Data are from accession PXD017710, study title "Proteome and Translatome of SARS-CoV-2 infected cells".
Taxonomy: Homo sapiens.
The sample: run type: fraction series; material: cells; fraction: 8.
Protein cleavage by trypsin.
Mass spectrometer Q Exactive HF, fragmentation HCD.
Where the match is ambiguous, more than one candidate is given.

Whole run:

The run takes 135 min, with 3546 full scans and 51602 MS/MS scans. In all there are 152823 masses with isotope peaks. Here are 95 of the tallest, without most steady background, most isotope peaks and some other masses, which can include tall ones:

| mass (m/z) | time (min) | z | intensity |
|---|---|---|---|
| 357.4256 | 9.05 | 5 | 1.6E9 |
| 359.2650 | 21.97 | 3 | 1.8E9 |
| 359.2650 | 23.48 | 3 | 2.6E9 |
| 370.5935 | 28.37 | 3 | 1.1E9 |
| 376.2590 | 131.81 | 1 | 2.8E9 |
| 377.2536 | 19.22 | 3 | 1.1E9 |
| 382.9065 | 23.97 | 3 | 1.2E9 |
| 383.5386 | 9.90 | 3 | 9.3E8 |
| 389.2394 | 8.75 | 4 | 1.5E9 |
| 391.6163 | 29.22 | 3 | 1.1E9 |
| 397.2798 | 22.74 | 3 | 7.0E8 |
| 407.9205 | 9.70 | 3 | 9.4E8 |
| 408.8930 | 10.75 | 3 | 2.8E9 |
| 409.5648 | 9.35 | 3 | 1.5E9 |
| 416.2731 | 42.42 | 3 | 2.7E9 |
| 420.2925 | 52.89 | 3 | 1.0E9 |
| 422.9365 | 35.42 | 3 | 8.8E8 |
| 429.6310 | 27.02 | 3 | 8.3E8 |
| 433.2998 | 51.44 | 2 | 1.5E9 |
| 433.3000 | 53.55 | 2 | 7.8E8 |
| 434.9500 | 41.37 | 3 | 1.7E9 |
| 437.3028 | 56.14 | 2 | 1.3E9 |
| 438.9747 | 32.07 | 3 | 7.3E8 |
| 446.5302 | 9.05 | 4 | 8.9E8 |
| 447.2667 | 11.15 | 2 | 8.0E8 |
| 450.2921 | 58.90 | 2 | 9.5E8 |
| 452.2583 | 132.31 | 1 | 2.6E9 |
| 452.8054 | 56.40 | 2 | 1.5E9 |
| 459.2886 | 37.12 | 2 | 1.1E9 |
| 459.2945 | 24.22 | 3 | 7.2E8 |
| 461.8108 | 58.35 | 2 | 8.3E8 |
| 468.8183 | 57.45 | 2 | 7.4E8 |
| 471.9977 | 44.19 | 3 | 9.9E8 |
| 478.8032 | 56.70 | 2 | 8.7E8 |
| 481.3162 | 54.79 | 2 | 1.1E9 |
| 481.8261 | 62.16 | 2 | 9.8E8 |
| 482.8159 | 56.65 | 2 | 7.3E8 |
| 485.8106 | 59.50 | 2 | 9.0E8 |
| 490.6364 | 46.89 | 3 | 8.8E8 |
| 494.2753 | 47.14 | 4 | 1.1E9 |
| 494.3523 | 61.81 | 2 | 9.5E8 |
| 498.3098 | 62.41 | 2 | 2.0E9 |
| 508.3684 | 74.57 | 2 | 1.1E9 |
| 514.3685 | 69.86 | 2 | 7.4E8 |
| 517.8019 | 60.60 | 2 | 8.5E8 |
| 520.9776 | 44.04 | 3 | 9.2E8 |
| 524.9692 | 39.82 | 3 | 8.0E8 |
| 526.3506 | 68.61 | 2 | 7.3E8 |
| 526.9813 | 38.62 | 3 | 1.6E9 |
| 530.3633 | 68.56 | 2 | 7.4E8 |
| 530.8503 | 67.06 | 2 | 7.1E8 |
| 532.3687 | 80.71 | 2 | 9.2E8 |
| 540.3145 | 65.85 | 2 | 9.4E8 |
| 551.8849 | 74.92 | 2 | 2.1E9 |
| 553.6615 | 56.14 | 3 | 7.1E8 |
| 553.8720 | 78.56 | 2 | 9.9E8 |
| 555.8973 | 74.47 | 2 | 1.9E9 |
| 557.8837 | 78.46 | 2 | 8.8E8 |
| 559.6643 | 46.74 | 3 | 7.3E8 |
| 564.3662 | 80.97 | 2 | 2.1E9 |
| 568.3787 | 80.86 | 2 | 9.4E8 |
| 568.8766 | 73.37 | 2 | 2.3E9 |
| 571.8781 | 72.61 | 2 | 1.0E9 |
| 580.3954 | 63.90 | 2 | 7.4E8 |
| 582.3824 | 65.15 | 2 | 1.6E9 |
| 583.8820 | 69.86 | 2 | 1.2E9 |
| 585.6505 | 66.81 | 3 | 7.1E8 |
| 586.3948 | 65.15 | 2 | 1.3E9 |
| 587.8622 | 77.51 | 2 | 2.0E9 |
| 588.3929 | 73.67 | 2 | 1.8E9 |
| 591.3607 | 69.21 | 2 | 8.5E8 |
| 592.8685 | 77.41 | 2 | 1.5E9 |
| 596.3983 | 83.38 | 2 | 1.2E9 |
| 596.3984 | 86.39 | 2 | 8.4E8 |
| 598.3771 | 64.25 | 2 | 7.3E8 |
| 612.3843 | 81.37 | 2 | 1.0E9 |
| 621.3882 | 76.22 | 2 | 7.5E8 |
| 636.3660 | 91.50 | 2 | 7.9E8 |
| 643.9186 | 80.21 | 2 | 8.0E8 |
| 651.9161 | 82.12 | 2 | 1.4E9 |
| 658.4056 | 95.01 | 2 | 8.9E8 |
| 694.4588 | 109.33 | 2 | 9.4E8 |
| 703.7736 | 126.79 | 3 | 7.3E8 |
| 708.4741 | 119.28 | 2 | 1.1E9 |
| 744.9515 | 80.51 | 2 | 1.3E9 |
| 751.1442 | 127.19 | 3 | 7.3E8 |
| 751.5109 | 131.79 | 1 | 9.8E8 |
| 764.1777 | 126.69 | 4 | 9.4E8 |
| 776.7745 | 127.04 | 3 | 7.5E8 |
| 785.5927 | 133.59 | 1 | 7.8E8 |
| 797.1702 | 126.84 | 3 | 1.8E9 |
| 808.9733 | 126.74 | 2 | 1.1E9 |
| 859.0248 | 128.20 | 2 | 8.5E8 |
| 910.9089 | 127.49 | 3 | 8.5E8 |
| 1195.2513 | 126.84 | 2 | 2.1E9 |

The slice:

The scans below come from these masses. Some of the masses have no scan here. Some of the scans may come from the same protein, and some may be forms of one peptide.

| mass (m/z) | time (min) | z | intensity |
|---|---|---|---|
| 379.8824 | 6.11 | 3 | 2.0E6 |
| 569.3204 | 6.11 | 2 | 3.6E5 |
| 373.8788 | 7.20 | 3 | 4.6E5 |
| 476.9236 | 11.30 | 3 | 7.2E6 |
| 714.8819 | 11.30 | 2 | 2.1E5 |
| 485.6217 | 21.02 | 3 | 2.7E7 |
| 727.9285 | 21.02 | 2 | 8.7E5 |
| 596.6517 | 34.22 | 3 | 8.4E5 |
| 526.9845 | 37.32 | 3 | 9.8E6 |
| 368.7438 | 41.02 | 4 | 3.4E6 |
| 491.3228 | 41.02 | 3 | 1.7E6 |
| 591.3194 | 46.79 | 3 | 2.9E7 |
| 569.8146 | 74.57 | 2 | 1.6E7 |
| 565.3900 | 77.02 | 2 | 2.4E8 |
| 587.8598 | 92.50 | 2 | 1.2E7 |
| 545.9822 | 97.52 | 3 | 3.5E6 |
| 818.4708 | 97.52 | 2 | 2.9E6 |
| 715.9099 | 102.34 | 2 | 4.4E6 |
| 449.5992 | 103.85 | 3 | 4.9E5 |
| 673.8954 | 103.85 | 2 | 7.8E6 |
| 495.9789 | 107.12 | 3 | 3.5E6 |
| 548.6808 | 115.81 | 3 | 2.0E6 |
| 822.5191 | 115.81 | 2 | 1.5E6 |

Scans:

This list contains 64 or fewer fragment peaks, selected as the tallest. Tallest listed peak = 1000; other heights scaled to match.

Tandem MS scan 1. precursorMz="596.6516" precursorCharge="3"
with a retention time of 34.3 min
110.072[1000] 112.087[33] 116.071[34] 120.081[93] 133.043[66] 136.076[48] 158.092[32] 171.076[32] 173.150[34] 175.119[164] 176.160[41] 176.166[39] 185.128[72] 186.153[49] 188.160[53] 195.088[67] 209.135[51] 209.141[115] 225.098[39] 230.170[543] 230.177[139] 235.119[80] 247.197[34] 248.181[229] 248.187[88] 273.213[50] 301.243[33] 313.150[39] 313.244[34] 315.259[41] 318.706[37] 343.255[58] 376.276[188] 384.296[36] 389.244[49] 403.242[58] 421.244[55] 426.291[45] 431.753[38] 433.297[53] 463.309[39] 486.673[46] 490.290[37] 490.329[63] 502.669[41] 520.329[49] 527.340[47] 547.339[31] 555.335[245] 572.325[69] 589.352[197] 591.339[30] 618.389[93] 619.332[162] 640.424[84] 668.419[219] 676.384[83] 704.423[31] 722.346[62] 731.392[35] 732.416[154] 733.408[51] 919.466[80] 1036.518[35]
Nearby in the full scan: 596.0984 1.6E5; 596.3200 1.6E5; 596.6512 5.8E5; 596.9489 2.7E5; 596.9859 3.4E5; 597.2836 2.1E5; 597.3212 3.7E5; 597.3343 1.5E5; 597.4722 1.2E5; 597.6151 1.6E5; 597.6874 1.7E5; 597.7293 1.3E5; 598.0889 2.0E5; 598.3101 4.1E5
ID: [TMT6plex]-LM[Oxidation]ELHGEGSS[Dehydrated]SGK[TMT6plex]
P(correct): 85%
Fragment ions:
- imm. H, 110.072
- whole tag, 230.170
- b3-CH4SO, 555.335
- b4-CH4SO, 668.419
- y4, 589.352
- y1, 376.276
- b3, 619.332
- b4, 732.416
- y5, 676.384
- y8, 919.466
- y4-NH3, 572.325
- b1, 343.255
- y2, 433.297
- y6, 733.408
- y3, 520.329
- b2-CH4SO, 426.291
- a1, 315.259
- b2, 490.290
- a4, 704.423
- a3, 591.339

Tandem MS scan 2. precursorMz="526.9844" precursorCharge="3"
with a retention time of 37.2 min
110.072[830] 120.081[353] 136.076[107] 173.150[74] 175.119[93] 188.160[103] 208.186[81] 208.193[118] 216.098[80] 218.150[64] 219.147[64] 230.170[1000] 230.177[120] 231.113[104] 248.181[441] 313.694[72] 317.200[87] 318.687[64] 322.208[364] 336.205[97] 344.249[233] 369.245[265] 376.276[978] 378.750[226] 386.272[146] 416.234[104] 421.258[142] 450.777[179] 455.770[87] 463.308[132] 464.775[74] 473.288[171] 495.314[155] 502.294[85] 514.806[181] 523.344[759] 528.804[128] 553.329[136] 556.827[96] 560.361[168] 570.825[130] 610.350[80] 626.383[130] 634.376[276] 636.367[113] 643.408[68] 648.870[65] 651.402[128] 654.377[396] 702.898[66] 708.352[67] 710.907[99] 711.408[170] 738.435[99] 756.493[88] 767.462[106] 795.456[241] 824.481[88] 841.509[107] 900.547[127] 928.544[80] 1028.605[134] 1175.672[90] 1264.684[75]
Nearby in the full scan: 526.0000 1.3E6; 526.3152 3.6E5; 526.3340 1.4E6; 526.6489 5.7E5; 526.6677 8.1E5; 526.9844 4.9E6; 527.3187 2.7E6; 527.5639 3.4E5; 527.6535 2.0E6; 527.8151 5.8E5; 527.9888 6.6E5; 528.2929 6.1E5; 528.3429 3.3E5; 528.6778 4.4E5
ID: [TMT6plex]-RPSTLGSQFK[TMT6plex]
P(correct): 99%
Fragment ions:
- whole tag, 230.170
- y1, 376.276
- y2, 523.344
- b4-NH3, 654.377
- imm. F, 120.081
- y3-NH3, 634.376
- y5, 795.456
- b1, 386.272
- b6++, 421.258
- b3-NH3, 553.329
- y3, 651.402
- b8++, 528.804
- a7, 900.547
- b6, 841.509
- b5-NH3, 767.462
- y4, 738.435
- b4++, 336.205
- y9-H2O, 1175.672
- b6-NH3, 824.481
- b7-H2O++, 455.770
- b7, 928.544
- b7++, 464.775

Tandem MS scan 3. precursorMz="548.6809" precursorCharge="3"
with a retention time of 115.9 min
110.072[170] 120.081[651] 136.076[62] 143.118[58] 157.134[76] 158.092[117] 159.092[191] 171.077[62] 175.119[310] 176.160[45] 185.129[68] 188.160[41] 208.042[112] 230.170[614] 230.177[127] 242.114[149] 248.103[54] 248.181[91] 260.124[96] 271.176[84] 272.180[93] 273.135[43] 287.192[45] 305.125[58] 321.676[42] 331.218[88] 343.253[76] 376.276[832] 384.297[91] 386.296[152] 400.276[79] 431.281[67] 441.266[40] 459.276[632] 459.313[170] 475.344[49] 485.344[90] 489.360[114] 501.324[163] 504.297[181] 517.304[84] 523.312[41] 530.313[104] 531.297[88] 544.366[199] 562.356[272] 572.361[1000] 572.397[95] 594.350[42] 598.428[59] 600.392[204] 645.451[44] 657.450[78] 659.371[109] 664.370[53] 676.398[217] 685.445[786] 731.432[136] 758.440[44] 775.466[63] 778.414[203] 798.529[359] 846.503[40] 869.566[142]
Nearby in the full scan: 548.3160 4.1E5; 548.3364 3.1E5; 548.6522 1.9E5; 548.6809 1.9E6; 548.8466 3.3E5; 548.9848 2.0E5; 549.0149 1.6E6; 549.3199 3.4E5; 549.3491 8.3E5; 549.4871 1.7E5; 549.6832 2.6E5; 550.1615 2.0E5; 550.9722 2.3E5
ID: [TMT6plex]-TQLILAVNWK[TMT6plex]
P(correct): 99%
Fragment ions:
- b3, 572.361
- y1, 376.276
- b4, 685.445
- b2, 459.276
- whole tag, 230.170
- b5, 798.529
- y2, 562.356
- y3, 676.398
- a3, 544.366
- imm. W, 159.092
- b6, 869.566
- y3-NH3, 659.371
- b1, 331.218
- a4, 657.450
- int LA-CO, 157.134
- int LA, 185.129
- a2, 431.281
- y4, 775.466
- y4-NH3, 758.440
- y5, 846.503
- b2-H2O, 441.266

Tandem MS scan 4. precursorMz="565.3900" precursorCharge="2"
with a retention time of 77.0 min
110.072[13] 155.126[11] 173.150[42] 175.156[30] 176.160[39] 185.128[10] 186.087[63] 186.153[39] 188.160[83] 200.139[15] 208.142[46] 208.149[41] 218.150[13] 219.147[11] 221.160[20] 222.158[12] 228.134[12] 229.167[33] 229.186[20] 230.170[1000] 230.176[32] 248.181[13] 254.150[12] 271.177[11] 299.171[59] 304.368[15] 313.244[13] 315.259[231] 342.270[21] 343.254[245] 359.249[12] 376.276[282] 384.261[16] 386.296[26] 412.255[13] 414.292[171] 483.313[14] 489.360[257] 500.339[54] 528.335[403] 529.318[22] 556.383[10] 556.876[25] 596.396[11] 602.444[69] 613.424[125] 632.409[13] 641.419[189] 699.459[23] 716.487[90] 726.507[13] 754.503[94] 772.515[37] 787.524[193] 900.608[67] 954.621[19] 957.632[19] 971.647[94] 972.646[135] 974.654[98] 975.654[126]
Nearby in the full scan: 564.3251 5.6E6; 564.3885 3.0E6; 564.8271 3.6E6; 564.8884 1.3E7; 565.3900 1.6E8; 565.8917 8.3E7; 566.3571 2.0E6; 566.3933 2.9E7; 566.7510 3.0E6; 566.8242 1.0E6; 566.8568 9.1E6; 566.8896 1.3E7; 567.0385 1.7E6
ID: [TMT6plex]-AIGGIIK[TMT6plex]
P(correct): 65%
Fragment ions:
- whole tag, 230.170
- b4, 528.335
- y1, 376.276
- y2, 489.360
- b5, 641.419
- b2, 414.292
- a5, 613.424
- b6, 754.503
- y5, 716.487
- y3, 602.444
- a4, 500.339
- a2, 386.296
- p-NH3++, 556.876
- y5-NH3, 699.459
- a6, 726.507
- y1-NH3, 359.249
- int IGG, 228.134
- p-H2O++, 556.383

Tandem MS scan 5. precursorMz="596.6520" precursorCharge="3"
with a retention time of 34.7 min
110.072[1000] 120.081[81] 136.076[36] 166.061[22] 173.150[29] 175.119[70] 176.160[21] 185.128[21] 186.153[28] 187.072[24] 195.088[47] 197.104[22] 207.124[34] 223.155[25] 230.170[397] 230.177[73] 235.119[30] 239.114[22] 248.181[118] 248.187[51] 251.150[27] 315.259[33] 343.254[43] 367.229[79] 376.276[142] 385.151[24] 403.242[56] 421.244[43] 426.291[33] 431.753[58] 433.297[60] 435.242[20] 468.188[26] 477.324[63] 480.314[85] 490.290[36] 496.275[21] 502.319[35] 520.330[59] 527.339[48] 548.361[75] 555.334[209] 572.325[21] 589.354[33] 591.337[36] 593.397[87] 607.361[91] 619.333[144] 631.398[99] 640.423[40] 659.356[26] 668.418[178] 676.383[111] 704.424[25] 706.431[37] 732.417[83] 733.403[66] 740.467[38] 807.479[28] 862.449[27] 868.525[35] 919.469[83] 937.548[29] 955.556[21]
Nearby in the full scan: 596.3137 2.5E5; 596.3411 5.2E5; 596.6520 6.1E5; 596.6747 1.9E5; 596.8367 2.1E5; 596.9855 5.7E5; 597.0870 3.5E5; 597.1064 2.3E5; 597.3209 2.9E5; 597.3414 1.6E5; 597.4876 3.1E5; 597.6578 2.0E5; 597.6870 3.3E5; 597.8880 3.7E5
Same precursor as scan 1 and at about the same time. A modification may sit on another residue here, which would move the fragments between the two sites. The peaks in common include that scan's b3, b4, y1, y2, y3, y5, y6 and y8.
ID: [TMT6plex]-LM[Oxidation]ELHGEGS[Dehydrated]SSGK[TMT6plex]
P(correct): 70%
Alternatives: [TMT6plex]-LM[Oxidation]ELHGEGSS[Dehydrated]SGK[TMT6plex] 20%
Fragment ions (top candidate):
- imm. H, 110.072
- whole tag, 230.170
- b3-CH4SO, 555.334
- b4-CH4SO, 668.418
- b3, 619.333
- y1, 376.276
- y5, 676.383
- y4, 607.361
- b4, 732.417
- y8, 919.469
- y6, 733.403
- y2, 433.297
- y3, 520.330
- int HG, 195.088
- b1, 343.254
- a3, 591.337
- b2, 490.290
- y3-H2O, 502.319
- y4-H2O, 589.354
- a1, 315.259
- b2-CH4SO, 426.291
- int LH, 251.150
- y7, 862.449
- y5-NH3, 659.356
- a4, 704.424
- int LH-CO, 223.155
- int GE, 187.072
- b5++, 435.242

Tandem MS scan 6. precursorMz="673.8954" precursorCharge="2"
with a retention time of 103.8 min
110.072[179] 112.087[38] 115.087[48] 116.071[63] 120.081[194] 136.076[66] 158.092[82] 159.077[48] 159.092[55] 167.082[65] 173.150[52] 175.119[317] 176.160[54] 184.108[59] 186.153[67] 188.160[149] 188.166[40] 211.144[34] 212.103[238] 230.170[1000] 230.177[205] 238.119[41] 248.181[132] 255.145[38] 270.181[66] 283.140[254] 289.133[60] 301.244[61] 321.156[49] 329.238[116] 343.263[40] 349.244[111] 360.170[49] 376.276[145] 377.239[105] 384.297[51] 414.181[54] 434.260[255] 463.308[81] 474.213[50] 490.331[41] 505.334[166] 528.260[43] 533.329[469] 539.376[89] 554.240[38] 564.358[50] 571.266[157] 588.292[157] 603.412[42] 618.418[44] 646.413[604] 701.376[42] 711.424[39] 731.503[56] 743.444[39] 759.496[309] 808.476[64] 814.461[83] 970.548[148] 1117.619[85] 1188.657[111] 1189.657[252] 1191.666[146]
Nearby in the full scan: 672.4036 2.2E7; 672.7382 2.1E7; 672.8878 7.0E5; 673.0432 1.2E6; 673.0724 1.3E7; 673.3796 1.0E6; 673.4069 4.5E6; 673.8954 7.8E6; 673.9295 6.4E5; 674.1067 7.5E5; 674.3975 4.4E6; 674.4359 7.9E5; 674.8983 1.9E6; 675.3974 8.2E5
ID: [TMT6plex]-FGVLLPNAMR
P(correct): 99%
Fragment ions:
- whole tag, 230.170
- b4, 646.413
- b3, 533.329
- y1, 175.119
- b5, 759.496
- b2, 434.260
- int PNA, 283.140
- int PN, 212.103
- imm. F, 120.081
- a3, 505.334
- y5-NH3, 571.266
- y5, 588.292
- y9, 970.548
- a1, 349.244
- b1, 377.239
- y7, 814.461
- y1-NH3, 158.092
- int GVL, 270.181
- y2-NH3, 289.133
- int PN-CO, 184.108
- a5, 731.503
- int PNAM, 414.181
- y4-NH3, 474.213
- y3-NH3, 360.170
- a4, 618.418
- y6, 701.376
- imm. R-NH3, 112.087
- int LP, 211.144

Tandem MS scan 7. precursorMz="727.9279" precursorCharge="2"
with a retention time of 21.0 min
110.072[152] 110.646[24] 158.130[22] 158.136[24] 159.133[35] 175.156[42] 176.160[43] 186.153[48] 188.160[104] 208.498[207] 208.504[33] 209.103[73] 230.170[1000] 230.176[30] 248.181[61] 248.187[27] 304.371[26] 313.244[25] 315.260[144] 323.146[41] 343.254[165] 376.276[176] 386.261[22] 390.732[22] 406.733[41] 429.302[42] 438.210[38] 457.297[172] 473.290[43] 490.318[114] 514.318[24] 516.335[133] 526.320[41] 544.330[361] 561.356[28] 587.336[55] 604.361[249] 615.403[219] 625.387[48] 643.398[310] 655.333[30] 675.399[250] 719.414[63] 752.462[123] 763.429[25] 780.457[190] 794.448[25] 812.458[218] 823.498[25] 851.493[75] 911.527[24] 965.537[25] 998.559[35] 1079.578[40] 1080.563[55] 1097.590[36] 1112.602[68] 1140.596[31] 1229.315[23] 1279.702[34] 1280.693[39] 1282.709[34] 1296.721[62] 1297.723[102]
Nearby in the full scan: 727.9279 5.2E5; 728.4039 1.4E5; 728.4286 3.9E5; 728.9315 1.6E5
ID: [TMT6plex]-LNSVHANNK[TMT6plex]
P(correct): 99%
Fragment ions:
- whole tag, 230.170
- b3, 544.330
- b4, 643.398
- y4, 675.399
- y3, 604.361
- a4, 615.403
- y5, 812.458
- b5, 780.457
- y1, 376.276
- b2, 457.297
- b1, 343.254
- imm. H, 110.072
- a1, 315.260
- a3, 516.335
- a5, 752.462
- y2, 490.318
- b6, 851.493
- int HA, 209.103
- y8, 1112.602
- p-NH3++, 719.414
- y3-NH3, 587.336
- b4-H2O, 625.387
- y2-NH3, 473.290
- a2, 429.302
- int HAN, 323.146
- b3-H2O, 526.320
- y5++, 406.733
- b8, 1079.578
- int NSVH, 438.210
- y7, 998.559
- b7, 965.537
- b5-NH3, 763.429
- a6, 823.498
- y6, 911.527
- b5++, 390.732

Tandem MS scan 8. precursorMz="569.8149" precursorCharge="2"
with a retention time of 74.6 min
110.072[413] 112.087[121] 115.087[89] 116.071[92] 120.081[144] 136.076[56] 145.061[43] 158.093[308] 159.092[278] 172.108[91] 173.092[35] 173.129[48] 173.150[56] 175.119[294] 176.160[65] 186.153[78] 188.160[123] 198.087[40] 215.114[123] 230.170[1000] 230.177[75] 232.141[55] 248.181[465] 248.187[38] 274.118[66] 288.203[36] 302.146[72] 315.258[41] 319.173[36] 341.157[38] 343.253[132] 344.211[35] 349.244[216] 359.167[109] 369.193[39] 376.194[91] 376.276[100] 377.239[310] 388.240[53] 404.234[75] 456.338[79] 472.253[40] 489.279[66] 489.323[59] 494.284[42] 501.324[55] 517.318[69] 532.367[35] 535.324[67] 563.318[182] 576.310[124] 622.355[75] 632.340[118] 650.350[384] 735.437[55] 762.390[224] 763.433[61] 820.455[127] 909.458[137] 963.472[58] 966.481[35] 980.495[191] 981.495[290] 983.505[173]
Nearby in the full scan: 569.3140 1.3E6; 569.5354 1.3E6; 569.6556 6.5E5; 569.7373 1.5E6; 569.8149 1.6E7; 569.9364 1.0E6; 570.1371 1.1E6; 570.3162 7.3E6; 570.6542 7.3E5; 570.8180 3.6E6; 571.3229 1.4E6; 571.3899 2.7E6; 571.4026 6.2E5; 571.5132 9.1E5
ID: [TMT6plex]-FWSLGSGR
P(correct): 99%
Fragment ions:
- whole tag, 230.170
- b3, 650.350
- b1, 377.239
- y1-NH3, 158.093
- y1, 175.119
- imm. W, 159.092
- y7, 762.390
- a1, 349.244
- b2, 563.318
- imm. F, 120.081
- b5, 820.455
- y6, 576.310
- y2-NH3, 215.114
- imm. R-NH3, 112.087
- b3-H2O, 632.340
- y4-NH3, 359.167
- y4, 376.194
- a3, 622.355
- y3-NH3, 302.146
- a2, 535.324
- int WS, 274.118
- y5, 489.279
- b4, 763.433
- a4, 735.437
- y2, 232.141
- int GS, 145.061
- y5-NH3, 472.253
- y3, 319.173

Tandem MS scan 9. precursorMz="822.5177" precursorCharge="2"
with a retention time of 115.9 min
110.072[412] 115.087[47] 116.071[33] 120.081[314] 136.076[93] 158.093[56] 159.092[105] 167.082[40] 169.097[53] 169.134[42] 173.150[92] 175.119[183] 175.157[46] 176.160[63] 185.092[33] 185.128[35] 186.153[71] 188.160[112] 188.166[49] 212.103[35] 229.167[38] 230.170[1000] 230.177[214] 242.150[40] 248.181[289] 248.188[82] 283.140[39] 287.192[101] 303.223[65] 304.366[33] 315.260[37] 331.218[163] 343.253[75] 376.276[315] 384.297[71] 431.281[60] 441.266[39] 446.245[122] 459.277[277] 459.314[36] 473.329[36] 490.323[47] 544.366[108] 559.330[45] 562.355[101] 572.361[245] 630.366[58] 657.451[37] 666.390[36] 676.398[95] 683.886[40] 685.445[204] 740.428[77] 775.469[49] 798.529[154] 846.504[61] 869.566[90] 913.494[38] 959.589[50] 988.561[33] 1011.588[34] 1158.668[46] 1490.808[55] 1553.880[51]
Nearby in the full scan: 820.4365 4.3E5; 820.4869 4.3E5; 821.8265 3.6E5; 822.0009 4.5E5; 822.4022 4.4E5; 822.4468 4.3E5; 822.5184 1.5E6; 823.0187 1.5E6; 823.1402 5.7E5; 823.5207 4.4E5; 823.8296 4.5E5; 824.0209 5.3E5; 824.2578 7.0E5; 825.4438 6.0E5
The same neutral mass as scan 3, at another charge and at about the same time. Recurring here: scan 3's b4, b5, b6, y1, y2, y3, y4 and y5.
ID: [TMT6plex]-TQLILAVNWK[TMT6plex]
P(correct): 99%
Fragment ions:
- whole tag, 230.170
- y1, 376.276
- b2, 459.277
- b3, 572.361
- b4, 685.445
- b1, 331.218
- b5, 798.529
- a3, 544.366
- imm. W, 159.092
- y2, 562.355
- y3, 676.398
- b6, 869.566
- a1, 303.223
- y5, 846.504
- a2, 431.281
- y6, 959.589
- y4, 775.469
- b2-H2O, 441.266
- a4, 657.451

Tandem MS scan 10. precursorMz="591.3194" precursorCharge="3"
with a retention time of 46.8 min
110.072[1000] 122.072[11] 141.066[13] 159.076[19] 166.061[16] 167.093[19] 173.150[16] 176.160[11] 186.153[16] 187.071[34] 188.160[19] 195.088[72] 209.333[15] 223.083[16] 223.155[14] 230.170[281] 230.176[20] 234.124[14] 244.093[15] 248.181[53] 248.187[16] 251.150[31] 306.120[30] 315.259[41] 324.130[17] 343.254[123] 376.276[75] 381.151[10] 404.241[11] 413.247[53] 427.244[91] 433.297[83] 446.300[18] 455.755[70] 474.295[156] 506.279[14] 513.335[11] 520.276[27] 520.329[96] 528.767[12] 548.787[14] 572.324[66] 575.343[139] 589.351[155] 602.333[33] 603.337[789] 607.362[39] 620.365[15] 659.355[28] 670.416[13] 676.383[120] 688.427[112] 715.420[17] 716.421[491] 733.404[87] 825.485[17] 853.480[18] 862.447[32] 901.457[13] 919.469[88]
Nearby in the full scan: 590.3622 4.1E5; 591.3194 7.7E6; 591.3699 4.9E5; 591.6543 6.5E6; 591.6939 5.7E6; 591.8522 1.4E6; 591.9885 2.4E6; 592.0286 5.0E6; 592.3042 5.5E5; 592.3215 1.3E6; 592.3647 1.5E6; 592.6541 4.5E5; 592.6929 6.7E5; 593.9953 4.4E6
Relative to scan 1, the neutral mass is about 16.00 Da lighter. Shared peaks include scan 1's b1, y1, y2, y3, y4, y5, y6 and y8. Moved by the same mass: that scan's b2 to 474.295, b3 to 603.337, b4 to 716.421.
ID: [TMT6plex]-LMELHGEGSS[Dehydrated]SGK[TMT6plex]
P(correct): 55%
Alternatives: [TMT6plex]-LMELHGEGS[Dehydrated]SSGK[TMT6plex] 35%
Fragment ions (top candidate):
- imm. H, 110.072
- b3, 603.337
- b4, 716.421
- whole tag, 230.170
- b2, 474.295
- y4, 589.351
- a3, 575.343
- b1, 343.254
- y5, 676.383
- a4, 688.427
- y3, 520.329
- b5++, 427.244
- y8, 919.469
- y6, 733.404
- y2, 433.297
- y1, 376.276
- int HG, 195.088
- b6++, 455.755
- y4-NH3, 572.324
- a1, 315.259
- int GE, 187.071
- y7, 862.447
- int LH, 251.150
- int HGE-H2O, 306.120
- y5-NH3, 659.355
- b7++, 520.276
- int GE-CO, 159.076
- int HG-CO, 167.093
- b5, 853.480
- a2, 446.300
- int HGE, 324.130
- a5, 825.485
- int GEG, 244.093
- int LH-CO, 223.155
- b8++, 548.787
- y8-H2O, 901.457
- y9++, 528.767
- int HGEG, 381.151

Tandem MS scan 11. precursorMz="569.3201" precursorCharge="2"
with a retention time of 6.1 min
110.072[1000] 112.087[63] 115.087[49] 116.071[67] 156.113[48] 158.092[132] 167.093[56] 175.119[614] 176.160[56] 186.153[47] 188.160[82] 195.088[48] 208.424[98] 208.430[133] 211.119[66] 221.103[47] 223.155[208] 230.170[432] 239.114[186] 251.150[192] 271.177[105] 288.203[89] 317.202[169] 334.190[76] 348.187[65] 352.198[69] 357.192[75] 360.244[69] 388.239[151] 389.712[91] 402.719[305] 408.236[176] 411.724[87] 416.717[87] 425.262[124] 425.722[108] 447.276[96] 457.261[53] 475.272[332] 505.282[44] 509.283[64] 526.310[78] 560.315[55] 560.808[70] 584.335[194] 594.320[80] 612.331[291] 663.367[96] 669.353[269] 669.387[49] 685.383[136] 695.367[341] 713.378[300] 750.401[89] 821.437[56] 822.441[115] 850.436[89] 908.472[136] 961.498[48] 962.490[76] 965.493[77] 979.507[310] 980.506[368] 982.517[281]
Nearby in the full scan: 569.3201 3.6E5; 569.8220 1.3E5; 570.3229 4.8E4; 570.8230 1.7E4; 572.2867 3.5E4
ID: [TMT6plex]-SASHTHIR
P(correct): 99%
Fragment ions:
- imm. H, 110.072
- y1, 175.119
- whole tag, 230.170
- b5-H2O, 695.367
- b3, 475.272
- b5, 713.378
- b4, 612.331
- int HI-CO, 223.155
- a4, 584.335
- int HI, 251.150
- int HT, 239.114
- y3-NH3, 408.236
- b1, 317.202
- b2, 388.239
- a5, 685.383
- y1-NH3, 158.092
- y3, 425.262
- a6, 822.441
- b6++, 425.722
- y2-NH3, 271.177
- a3, 447.276
- y5, 663.367
- y2, 288.203
- b6, 850.436
- y6, 750.401
- b6-H2O++, 416.717
- b4-H2O, 594.320
- y4, 526.310
- int THI-H2O, 334.190
- b5++, 357.192
- p-NH3++, 560.808
- int THI, 352.198
- a2, 360.244
- int HT-CO, 211.119
- b5-H2O++, 348.187
- y4-NH3, 509.283
- imm. R-NH3, 112.087
- y7, 821.437
- p-H2O++, 560.315
- b3-H2O, 457.261
- int HT-H2O, 221.103

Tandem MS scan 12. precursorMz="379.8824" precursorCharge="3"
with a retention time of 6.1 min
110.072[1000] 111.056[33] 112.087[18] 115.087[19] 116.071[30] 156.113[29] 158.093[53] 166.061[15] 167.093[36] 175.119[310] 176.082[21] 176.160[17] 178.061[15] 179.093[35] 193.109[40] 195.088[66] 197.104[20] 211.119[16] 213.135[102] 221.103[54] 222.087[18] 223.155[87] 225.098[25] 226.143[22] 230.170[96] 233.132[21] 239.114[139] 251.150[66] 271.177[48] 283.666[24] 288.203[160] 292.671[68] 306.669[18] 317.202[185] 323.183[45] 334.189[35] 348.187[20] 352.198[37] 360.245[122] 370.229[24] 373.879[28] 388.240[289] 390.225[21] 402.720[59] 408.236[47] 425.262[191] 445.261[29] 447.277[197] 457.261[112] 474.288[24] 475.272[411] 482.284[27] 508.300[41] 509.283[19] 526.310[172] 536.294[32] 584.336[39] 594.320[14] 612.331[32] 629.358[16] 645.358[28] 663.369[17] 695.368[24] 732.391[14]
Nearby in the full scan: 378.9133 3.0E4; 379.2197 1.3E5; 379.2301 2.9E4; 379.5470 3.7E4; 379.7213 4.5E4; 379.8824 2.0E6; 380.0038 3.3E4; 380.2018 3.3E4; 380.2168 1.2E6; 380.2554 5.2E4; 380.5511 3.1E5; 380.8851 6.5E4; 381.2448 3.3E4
The same neutral mass as scan 11, in a different charge state and at about the same time. The peaks in common include scan 11's b2, b3, b4, y1, y2, y3, y4 and y5.
ID: [TMT6plex]-SASHTHIR
P(correct): 99%
Fragment ions:
- imm. H, 110.072
- b3, 475.272
- y1, 175.119
- b2, 388.240
- a3, 447.277
- y3, 425.262
- b1, 317.202
- y4, 526.310
- y2, 288.203
- int HT, 239.114
- a2, 360.245
- b3-H2O, 457.261
- y3++, 213.135
- whole tag, 230.170
- int HI-CO, 223.155
- int HI, 251.150
- int HT-H2O, 221.103
- y1-NH3, 158.093
- y2-NH3, 271.177
- y3-NH3, 408.236
- y5-H2O++, 323.183
- y4-H2O, 508.300
- a4, 584.336
- int THI, 352.198
- int THI-H2O, 334.189
- b4, 612.331
- y5-H2O, 645.358
- p-H2O+++, 373.879
- int SH, 225.098
- b2-H2O, 370.229
- b5-H2O, 695.368
- b5-H2O++, 348.187
- int SH-CO, 197.104
- y4-NH3, 509.283
- imm. R-NH3, 112.087
- b4++, 306.669
- y5, 663.369
- int HT-CO, 211.119
- y6-H2O, 732.391
- b4-H2O, 594.320

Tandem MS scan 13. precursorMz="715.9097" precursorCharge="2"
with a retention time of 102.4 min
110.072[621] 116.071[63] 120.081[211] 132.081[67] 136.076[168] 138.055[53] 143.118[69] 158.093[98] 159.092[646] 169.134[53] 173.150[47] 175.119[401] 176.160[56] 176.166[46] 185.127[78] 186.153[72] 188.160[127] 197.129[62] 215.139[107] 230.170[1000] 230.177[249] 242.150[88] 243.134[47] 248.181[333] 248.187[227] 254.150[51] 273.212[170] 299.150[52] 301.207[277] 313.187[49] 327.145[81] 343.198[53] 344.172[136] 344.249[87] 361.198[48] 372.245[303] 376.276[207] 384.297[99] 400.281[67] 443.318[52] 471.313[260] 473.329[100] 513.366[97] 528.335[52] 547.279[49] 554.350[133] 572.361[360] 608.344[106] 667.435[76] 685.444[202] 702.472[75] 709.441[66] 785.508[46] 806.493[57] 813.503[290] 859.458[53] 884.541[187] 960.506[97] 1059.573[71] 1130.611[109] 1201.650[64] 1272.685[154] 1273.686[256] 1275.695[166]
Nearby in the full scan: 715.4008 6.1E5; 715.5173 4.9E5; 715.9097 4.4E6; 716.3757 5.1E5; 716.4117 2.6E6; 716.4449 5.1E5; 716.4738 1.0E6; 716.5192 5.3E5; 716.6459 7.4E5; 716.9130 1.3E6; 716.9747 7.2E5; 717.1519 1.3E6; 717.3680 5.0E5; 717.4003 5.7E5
ID: [TMT6plex]-AAVTLQAWWR
P(correct): 99%
Fragment ions:
- whole tag, 230.170
- imm. W, 159.092
- y1, 175.119
- b4, 572.361
- b2, 372.245
- b6, 813.503
- b1, 301.207
- b3, 471.313
- b5, 685.444
- b7, 884.541
- a1, 273.212
- y2-NH3, 344.172
- b4-H2O, 554.350
- y9, 1130.611
- int TL, 215.139
- y1-NH3, 158.093
- y7, 960.506
- int LQ, 242.150
- a2, 344.249
- b5-H2O, 667.435
- y8, 1059.573
- int TL-H2O, 197.129
- y6, 859.458
- int TLQ, 343.198
- a3, 443.318
- int LQA, 313.187
- y3, 547.279
- y2, 361.198
- a6, 785.508

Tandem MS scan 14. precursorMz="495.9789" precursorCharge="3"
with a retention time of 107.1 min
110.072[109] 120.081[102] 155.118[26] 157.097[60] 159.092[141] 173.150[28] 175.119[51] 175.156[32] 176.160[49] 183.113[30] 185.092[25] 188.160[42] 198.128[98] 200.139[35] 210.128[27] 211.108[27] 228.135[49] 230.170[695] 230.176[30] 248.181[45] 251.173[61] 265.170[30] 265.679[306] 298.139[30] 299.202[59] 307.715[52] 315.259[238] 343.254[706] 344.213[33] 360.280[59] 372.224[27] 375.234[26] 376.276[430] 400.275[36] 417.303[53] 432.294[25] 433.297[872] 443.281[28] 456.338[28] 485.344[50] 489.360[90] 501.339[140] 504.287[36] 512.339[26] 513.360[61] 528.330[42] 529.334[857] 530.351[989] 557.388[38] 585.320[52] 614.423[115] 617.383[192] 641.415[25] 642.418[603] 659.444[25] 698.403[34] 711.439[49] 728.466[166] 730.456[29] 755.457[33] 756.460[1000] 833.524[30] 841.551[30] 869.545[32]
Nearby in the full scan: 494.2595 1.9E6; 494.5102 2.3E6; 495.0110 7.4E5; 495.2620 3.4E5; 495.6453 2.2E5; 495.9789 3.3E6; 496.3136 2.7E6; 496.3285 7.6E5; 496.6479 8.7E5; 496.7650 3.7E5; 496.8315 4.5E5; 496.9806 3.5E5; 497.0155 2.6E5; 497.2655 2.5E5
ID: [TMT6plex]-LWLNISPGK[TMT6plex]
P(correct): 99%
Fragment ions:
- b4, 756.460
- y3, 530.351
- y2, 433.297
- b2, 529.334
- b1, 343.254
- whole tag, 230.170
- b3, 642.418
- y1, 376.276
- y3++, 265.679
- a1, 315.259
- y4, 617.383
- a4, 728.466
- imm. W, 159.092
- a2, 501.339
- a3, 614.423
- int SP-CO, 157.097
- int LN, 228.135
- int LN-CO, 200.139
- b5, 869.545
- a5, 841.551
- y3-H2O, 512.339
- int SP, 185.092

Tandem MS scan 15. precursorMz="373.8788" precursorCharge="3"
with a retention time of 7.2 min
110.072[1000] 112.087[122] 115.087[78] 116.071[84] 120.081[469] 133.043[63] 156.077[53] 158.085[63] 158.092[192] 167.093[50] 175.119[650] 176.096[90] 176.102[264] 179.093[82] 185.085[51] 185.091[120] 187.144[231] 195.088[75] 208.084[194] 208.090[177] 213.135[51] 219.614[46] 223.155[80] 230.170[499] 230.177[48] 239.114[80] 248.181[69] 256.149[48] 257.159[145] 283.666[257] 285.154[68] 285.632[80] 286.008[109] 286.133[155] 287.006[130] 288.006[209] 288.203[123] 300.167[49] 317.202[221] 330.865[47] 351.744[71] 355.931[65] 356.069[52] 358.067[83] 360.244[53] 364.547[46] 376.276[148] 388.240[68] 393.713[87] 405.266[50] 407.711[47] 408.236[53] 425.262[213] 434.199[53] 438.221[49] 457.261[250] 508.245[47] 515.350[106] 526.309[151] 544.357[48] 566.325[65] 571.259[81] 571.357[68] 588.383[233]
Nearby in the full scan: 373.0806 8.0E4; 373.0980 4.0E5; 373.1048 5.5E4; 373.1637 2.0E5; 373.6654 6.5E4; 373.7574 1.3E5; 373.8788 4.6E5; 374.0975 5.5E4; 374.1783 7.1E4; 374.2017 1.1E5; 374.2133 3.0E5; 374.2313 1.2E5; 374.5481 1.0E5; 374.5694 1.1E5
Compared with scan 12, the neutral mass is about 18.01 Da lighter. Shared peaks include scan 12's b1, b2, y1, y2, y3, y3++ and y4. Shifted by that mass: that scan's b3 to 457.261.
ID: [TMT6plex]-SAS[Dehydrated]HTHIR
P(correct): 90%
Fragment ions:
- imm. H, 110.072
- y1, 175.119
- whole tag, 230.170
- b3, 457.261
- b1, 317.202
- y3, 425.262
- y1-NH3, 158.092
- y4, 526.309
- y2, 288.203
- imm. R-NH3, 112.087
- b2, 388.240
- y3-NH3, 408.236
- a2, 360.244
- y3++, 213.135
- b6-H2O++, 407.711

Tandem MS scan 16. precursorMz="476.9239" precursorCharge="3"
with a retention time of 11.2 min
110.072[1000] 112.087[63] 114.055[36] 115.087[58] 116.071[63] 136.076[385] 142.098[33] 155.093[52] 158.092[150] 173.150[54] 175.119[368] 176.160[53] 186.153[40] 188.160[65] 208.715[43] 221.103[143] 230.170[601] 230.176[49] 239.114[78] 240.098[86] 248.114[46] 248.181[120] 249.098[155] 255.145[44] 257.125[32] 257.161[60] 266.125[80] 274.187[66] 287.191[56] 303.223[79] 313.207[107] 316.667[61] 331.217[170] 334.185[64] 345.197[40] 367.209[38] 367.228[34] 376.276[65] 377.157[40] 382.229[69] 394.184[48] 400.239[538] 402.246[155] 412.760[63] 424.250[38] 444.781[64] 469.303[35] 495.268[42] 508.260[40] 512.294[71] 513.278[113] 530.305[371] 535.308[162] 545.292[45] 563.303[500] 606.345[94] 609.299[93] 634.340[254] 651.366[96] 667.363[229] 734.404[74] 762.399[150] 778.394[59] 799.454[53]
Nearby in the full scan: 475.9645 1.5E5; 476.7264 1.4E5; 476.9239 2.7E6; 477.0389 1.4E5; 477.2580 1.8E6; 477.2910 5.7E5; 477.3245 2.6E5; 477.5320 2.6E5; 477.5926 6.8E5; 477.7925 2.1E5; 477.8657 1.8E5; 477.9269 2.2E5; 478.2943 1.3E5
ID: [TMT6plex]-TS[Dehydrated]YAQHQQVR
P(correct): 85%
Fragment ions:
- imm. H, 110.072
- whole tag, 230.170
- b2, 400.239
- b3, 563.303
- imm. Y, 136.076
- y4, 530.305
- y1, 175.119
- b4, 634.340
- y5, 667.363
- b1, 331.217
- a3, 535.308
- y3, 402.246
- y1-NH3, 158.092
- b5, 762.399
- y4-NH3, 513.278
- a4, 606.345
- int QH, 266.125
- a1, 303.223
- a5, 734.404
- y4-H2O, 512.294
- b2-H2O, 382.229
- y2, 274.187
- y5++, 334.185
- imm. R-NH3, 112.087
- y2-NH3, 257.161
- y6-NH3, 778.394
- int QHQ, 394.184
- b3-H2O, 545.292
- int QQ, 257.125

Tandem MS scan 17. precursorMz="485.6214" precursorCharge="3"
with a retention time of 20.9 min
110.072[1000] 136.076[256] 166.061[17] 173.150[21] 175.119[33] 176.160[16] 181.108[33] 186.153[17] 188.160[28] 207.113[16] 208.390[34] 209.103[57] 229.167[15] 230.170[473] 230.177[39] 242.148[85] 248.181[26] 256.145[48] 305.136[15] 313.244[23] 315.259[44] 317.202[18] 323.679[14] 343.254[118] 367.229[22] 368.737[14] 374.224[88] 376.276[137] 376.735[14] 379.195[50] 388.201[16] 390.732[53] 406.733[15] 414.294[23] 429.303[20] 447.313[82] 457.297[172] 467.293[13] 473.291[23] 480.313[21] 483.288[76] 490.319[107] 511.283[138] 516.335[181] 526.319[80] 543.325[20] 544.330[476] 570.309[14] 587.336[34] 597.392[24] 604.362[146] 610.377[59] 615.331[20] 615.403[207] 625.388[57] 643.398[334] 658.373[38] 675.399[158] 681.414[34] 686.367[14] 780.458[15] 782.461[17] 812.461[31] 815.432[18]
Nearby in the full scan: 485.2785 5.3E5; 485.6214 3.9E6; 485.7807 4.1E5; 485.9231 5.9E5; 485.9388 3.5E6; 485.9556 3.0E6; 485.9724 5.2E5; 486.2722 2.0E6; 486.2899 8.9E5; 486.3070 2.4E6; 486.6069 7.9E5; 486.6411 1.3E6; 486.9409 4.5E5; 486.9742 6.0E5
Same neutral mass as scan 7, in a different charge state and at about the same time. Shared peaks include that scan's b5, b5++, y1, y2, y3, y4, y5 and y5++.
ID: [TMT6plex]-LNSVHANNK[TMT6plex]
P(correct): 99%
Fragment ions:
- imm. H, 110.072
- b3, 544.330
- whole tag, 230.170
- b4, 643.398
- a4, 615.403
- a3, 516.335
- b2, 457.297
- y4, 675.399
- y3, 604.362
- y1, 376.276
- b1, 343.254
- y2, 490.319
- b3-H2O, 526.319
- int HA, 209.103
- b4-H2O, 625.388
- b5++, 390.732
- a1, 315.259
- y4-NH3, 658.373
- y3-NH3, 587.336
- int HA-CO, 181.108
- y5, 812.461
- y2-NH3, 473.291
- a2, 429.303
- b5, 780.458
- y5++, 406.733

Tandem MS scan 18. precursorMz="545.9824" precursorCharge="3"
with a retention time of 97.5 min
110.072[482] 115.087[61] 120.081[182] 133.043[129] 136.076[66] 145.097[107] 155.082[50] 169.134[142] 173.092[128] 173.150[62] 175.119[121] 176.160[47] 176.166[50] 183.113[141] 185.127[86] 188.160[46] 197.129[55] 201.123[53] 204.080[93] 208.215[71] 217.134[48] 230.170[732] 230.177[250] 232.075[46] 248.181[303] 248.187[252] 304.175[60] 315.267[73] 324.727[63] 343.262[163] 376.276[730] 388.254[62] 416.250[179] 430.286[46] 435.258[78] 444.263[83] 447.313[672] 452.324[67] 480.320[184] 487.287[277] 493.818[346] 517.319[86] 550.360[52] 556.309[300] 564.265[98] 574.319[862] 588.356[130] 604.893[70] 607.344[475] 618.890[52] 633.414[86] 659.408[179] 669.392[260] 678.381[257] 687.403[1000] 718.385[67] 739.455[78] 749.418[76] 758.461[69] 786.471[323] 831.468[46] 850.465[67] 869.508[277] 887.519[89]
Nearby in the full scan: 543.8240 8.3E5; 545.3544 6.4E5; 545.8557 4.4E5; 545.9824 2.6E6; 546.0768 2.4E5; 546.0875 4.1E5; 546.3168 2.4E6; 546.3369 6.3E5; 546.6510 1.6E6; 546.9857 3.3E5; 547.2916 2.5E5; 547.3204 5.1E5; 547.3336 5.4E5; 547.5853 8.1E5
ID: [TMT6plex]-WASLVTAAC[Carbamidomethyl]AK[TMT6plex]
P(correct): 99%
Fragment ions:
- b4, 687.403
- b3, 574.319
- whole tag, 230.170
- y1, 376.276
- y2, 447.313
- y3, 607.344
- b5, 786.471
- b3-H2O, 556.309
- b6-H2O, 869.508
- b2, 487.287
- b4-H2O, 669.392
- y4, 678.381
- a4, 659.408
- b1, 416.250
- int SL-H2O, 183.113
- imm. C(cam), 133.043
- int TA, 173.092
- int TA-CO, 145.097
- int AC[Carbamidomethyl]-CO, 204.080
- b6, 887.519
- y5, 749.418
- y6, 850.465
- a1, 388.254
- y3++, 304.175
- int SL, 201.123
- int TA-H2O, 155.082
- int AC[Carbamidomethyl], 232.075
- y2-NH3, 430.286

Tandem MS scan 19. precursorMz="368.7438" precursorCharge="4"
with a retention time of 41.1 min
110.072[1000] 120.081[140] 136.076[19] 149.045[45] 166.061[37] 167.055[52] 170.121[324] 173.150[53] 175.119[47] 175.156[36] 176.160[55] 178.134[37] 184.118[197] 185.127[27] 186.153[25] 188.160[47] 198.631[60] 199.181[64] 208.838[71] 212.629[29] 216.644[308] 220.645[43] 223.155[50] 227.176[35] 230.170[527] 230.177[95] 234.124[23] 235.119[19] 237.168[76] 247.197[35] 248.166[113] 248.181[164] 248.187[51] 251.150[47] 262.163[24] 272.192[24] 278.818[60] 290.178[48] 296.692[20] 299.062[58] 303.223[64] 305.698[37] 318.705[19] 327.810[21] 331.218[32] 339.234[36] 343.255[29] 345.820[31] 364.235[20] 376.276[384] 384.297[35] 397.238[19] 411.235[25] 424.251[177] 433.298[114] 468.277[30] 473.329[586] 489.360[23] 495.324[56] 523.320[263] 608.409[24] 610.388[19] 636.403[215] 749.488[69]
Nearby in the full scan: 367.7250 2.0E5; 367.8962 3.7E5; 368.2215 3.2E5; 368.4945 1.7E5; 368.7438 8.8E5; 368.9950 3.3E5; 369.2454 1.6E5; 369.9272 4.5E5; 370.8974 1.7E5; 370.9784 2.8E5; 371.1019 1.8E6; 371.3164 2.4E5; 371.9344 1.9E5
ID: [TMT6plex]-HGVLLIHPK[TMT6plex]
P(correct): 99%
Fragment ions:
- imm. H, 110.072
- y2, 473.329
- whole tag, 230.170
- y1, 376.276
- b3, 523.320
- b4, 636.403
- b1++, 184.118
- b2, 424.251
- y2++, 237.168
- b5, 749.488
- int LL-CO, 199.181
- a3, 495.324
- int IH-CO, 223.155
- int IH, 251.150
- y3++, 305.698
- a1, 339.234
- int LL, 227.176
- b2++, 212.629
- a4, 608.409
- b3++, 262.163
- int LIH, 364.235
- y3, 610.388
- b4++, 318.705
- int HP, 235.119

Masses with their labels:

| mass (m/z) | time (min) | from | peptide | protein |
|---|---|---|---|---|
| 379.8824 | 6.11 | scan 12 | [TMT6plex]-SASHTHIR | MYO7B |
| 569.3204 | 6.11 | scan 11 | [TMT6plex]-SASHTHIR | MYO7B |
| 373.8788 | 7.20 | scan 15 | [TMT6plex]-SAS[Dehydrated]HTHIR | MYO7B |
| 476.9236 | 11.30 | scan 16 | [TMT6plex]-TS[Dehydrated]YAQHQQVR | RPS3A |
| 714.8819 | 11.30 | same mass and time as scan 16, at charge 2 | [TMT6plex]-TS[Dehydrated]YAQHQQVR | RPS3A |
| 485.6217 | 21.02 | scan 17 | [TMT6plex]-LNSVHANNK[TMT6plex] | MYO7B |
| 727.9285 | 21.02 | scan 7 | [TMT6plex]-LNSVHANNK[TMT6plex] | MYO7B |
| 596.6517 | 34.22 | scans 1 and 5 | [TMT6plex]-LM[Oxidation]ELHGEGSS[Dehydrated]SGK[TMT6plex] | RPS3A |
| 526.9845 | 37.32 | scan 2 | [TMT6plex]-RPSTLGSQFK[TMT6plex] | MYO7B |
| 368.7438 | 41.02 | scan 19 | [TMT6plex]-HGVLLIHPK[TMT6plex] | MYO7B |
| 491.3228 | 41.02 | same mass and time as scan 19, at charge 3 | [TMT6plex]-HGVLLIHPK[TMT6plex] | MYO7B |
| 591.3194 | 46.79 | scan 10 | [TMT6plex]-LMELHGEGSS[Dehydrated]SGK[TMT6plex] (site uncertain) | RPS3A |
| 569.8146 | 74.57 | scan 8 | [TMT6plex]-FWSLGSGR | MYO7B |
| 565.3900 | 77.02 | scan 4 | [TMT6plex]-AIGGIIK[TMT6plex] (uncertain) | MYO7B (or a close relative), if the peptide is right |
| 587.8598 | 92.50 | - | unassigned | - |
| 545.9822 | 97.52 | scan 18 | [TMT6plex]-WASLVTAAC[Carbamidomethyl]AK[TMT6plex] | MYO7B |
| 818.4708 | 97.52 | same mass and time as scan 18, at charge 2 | [TMT6plex]-WASLVTAAC[Carbamidomethyl]AK[TMT6plex] | MYO7B |
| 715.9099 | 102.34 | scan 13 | [TMT6plex]-AAVTLQAWWR | MYO7B |
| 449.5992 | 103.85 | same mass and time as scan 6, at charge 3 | [TMT6plex]-FGVLLPNAMR | MYO7B |
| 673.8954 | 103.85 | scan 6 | [TMT6plex]-FGVLLPNAMR | MYO7B |
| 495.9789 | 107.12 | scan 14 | [TMT6plex]-LWLNISPGK[TMT6plex] | MYO7B |
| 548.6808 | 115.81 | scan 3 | [TMT6plex]-TQLILAVNWK[TMT6plex] | MYO7B |
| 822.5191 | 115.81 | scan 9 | [TMT6plex]-TQLILAVNWK[TMT6plex] | MYO7B |

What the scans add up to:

- Scans 1, 5, 10 and 16: 2 peptides of Small ribosomal subunit protein eS1 (RPS3A, P61247). These scans cover residues 153-162 and 228-240 of its 264 residues.
- Scans 2, 3, 6, 7, 8, 9, 11, 12, 13, 14, 15, 17, 18 and 19: 10 peptides of Unconventional myosin-VIIb (MYO7B, Q6PIF6). These scans cover residues 528-536, 625-634, 704-713, 789-798, 984-991, 1248-1255, 1369-1379, 1425-1434, 1894-1902 and 2033-2041 of its 2116 residues. Scan 4 may belong here too.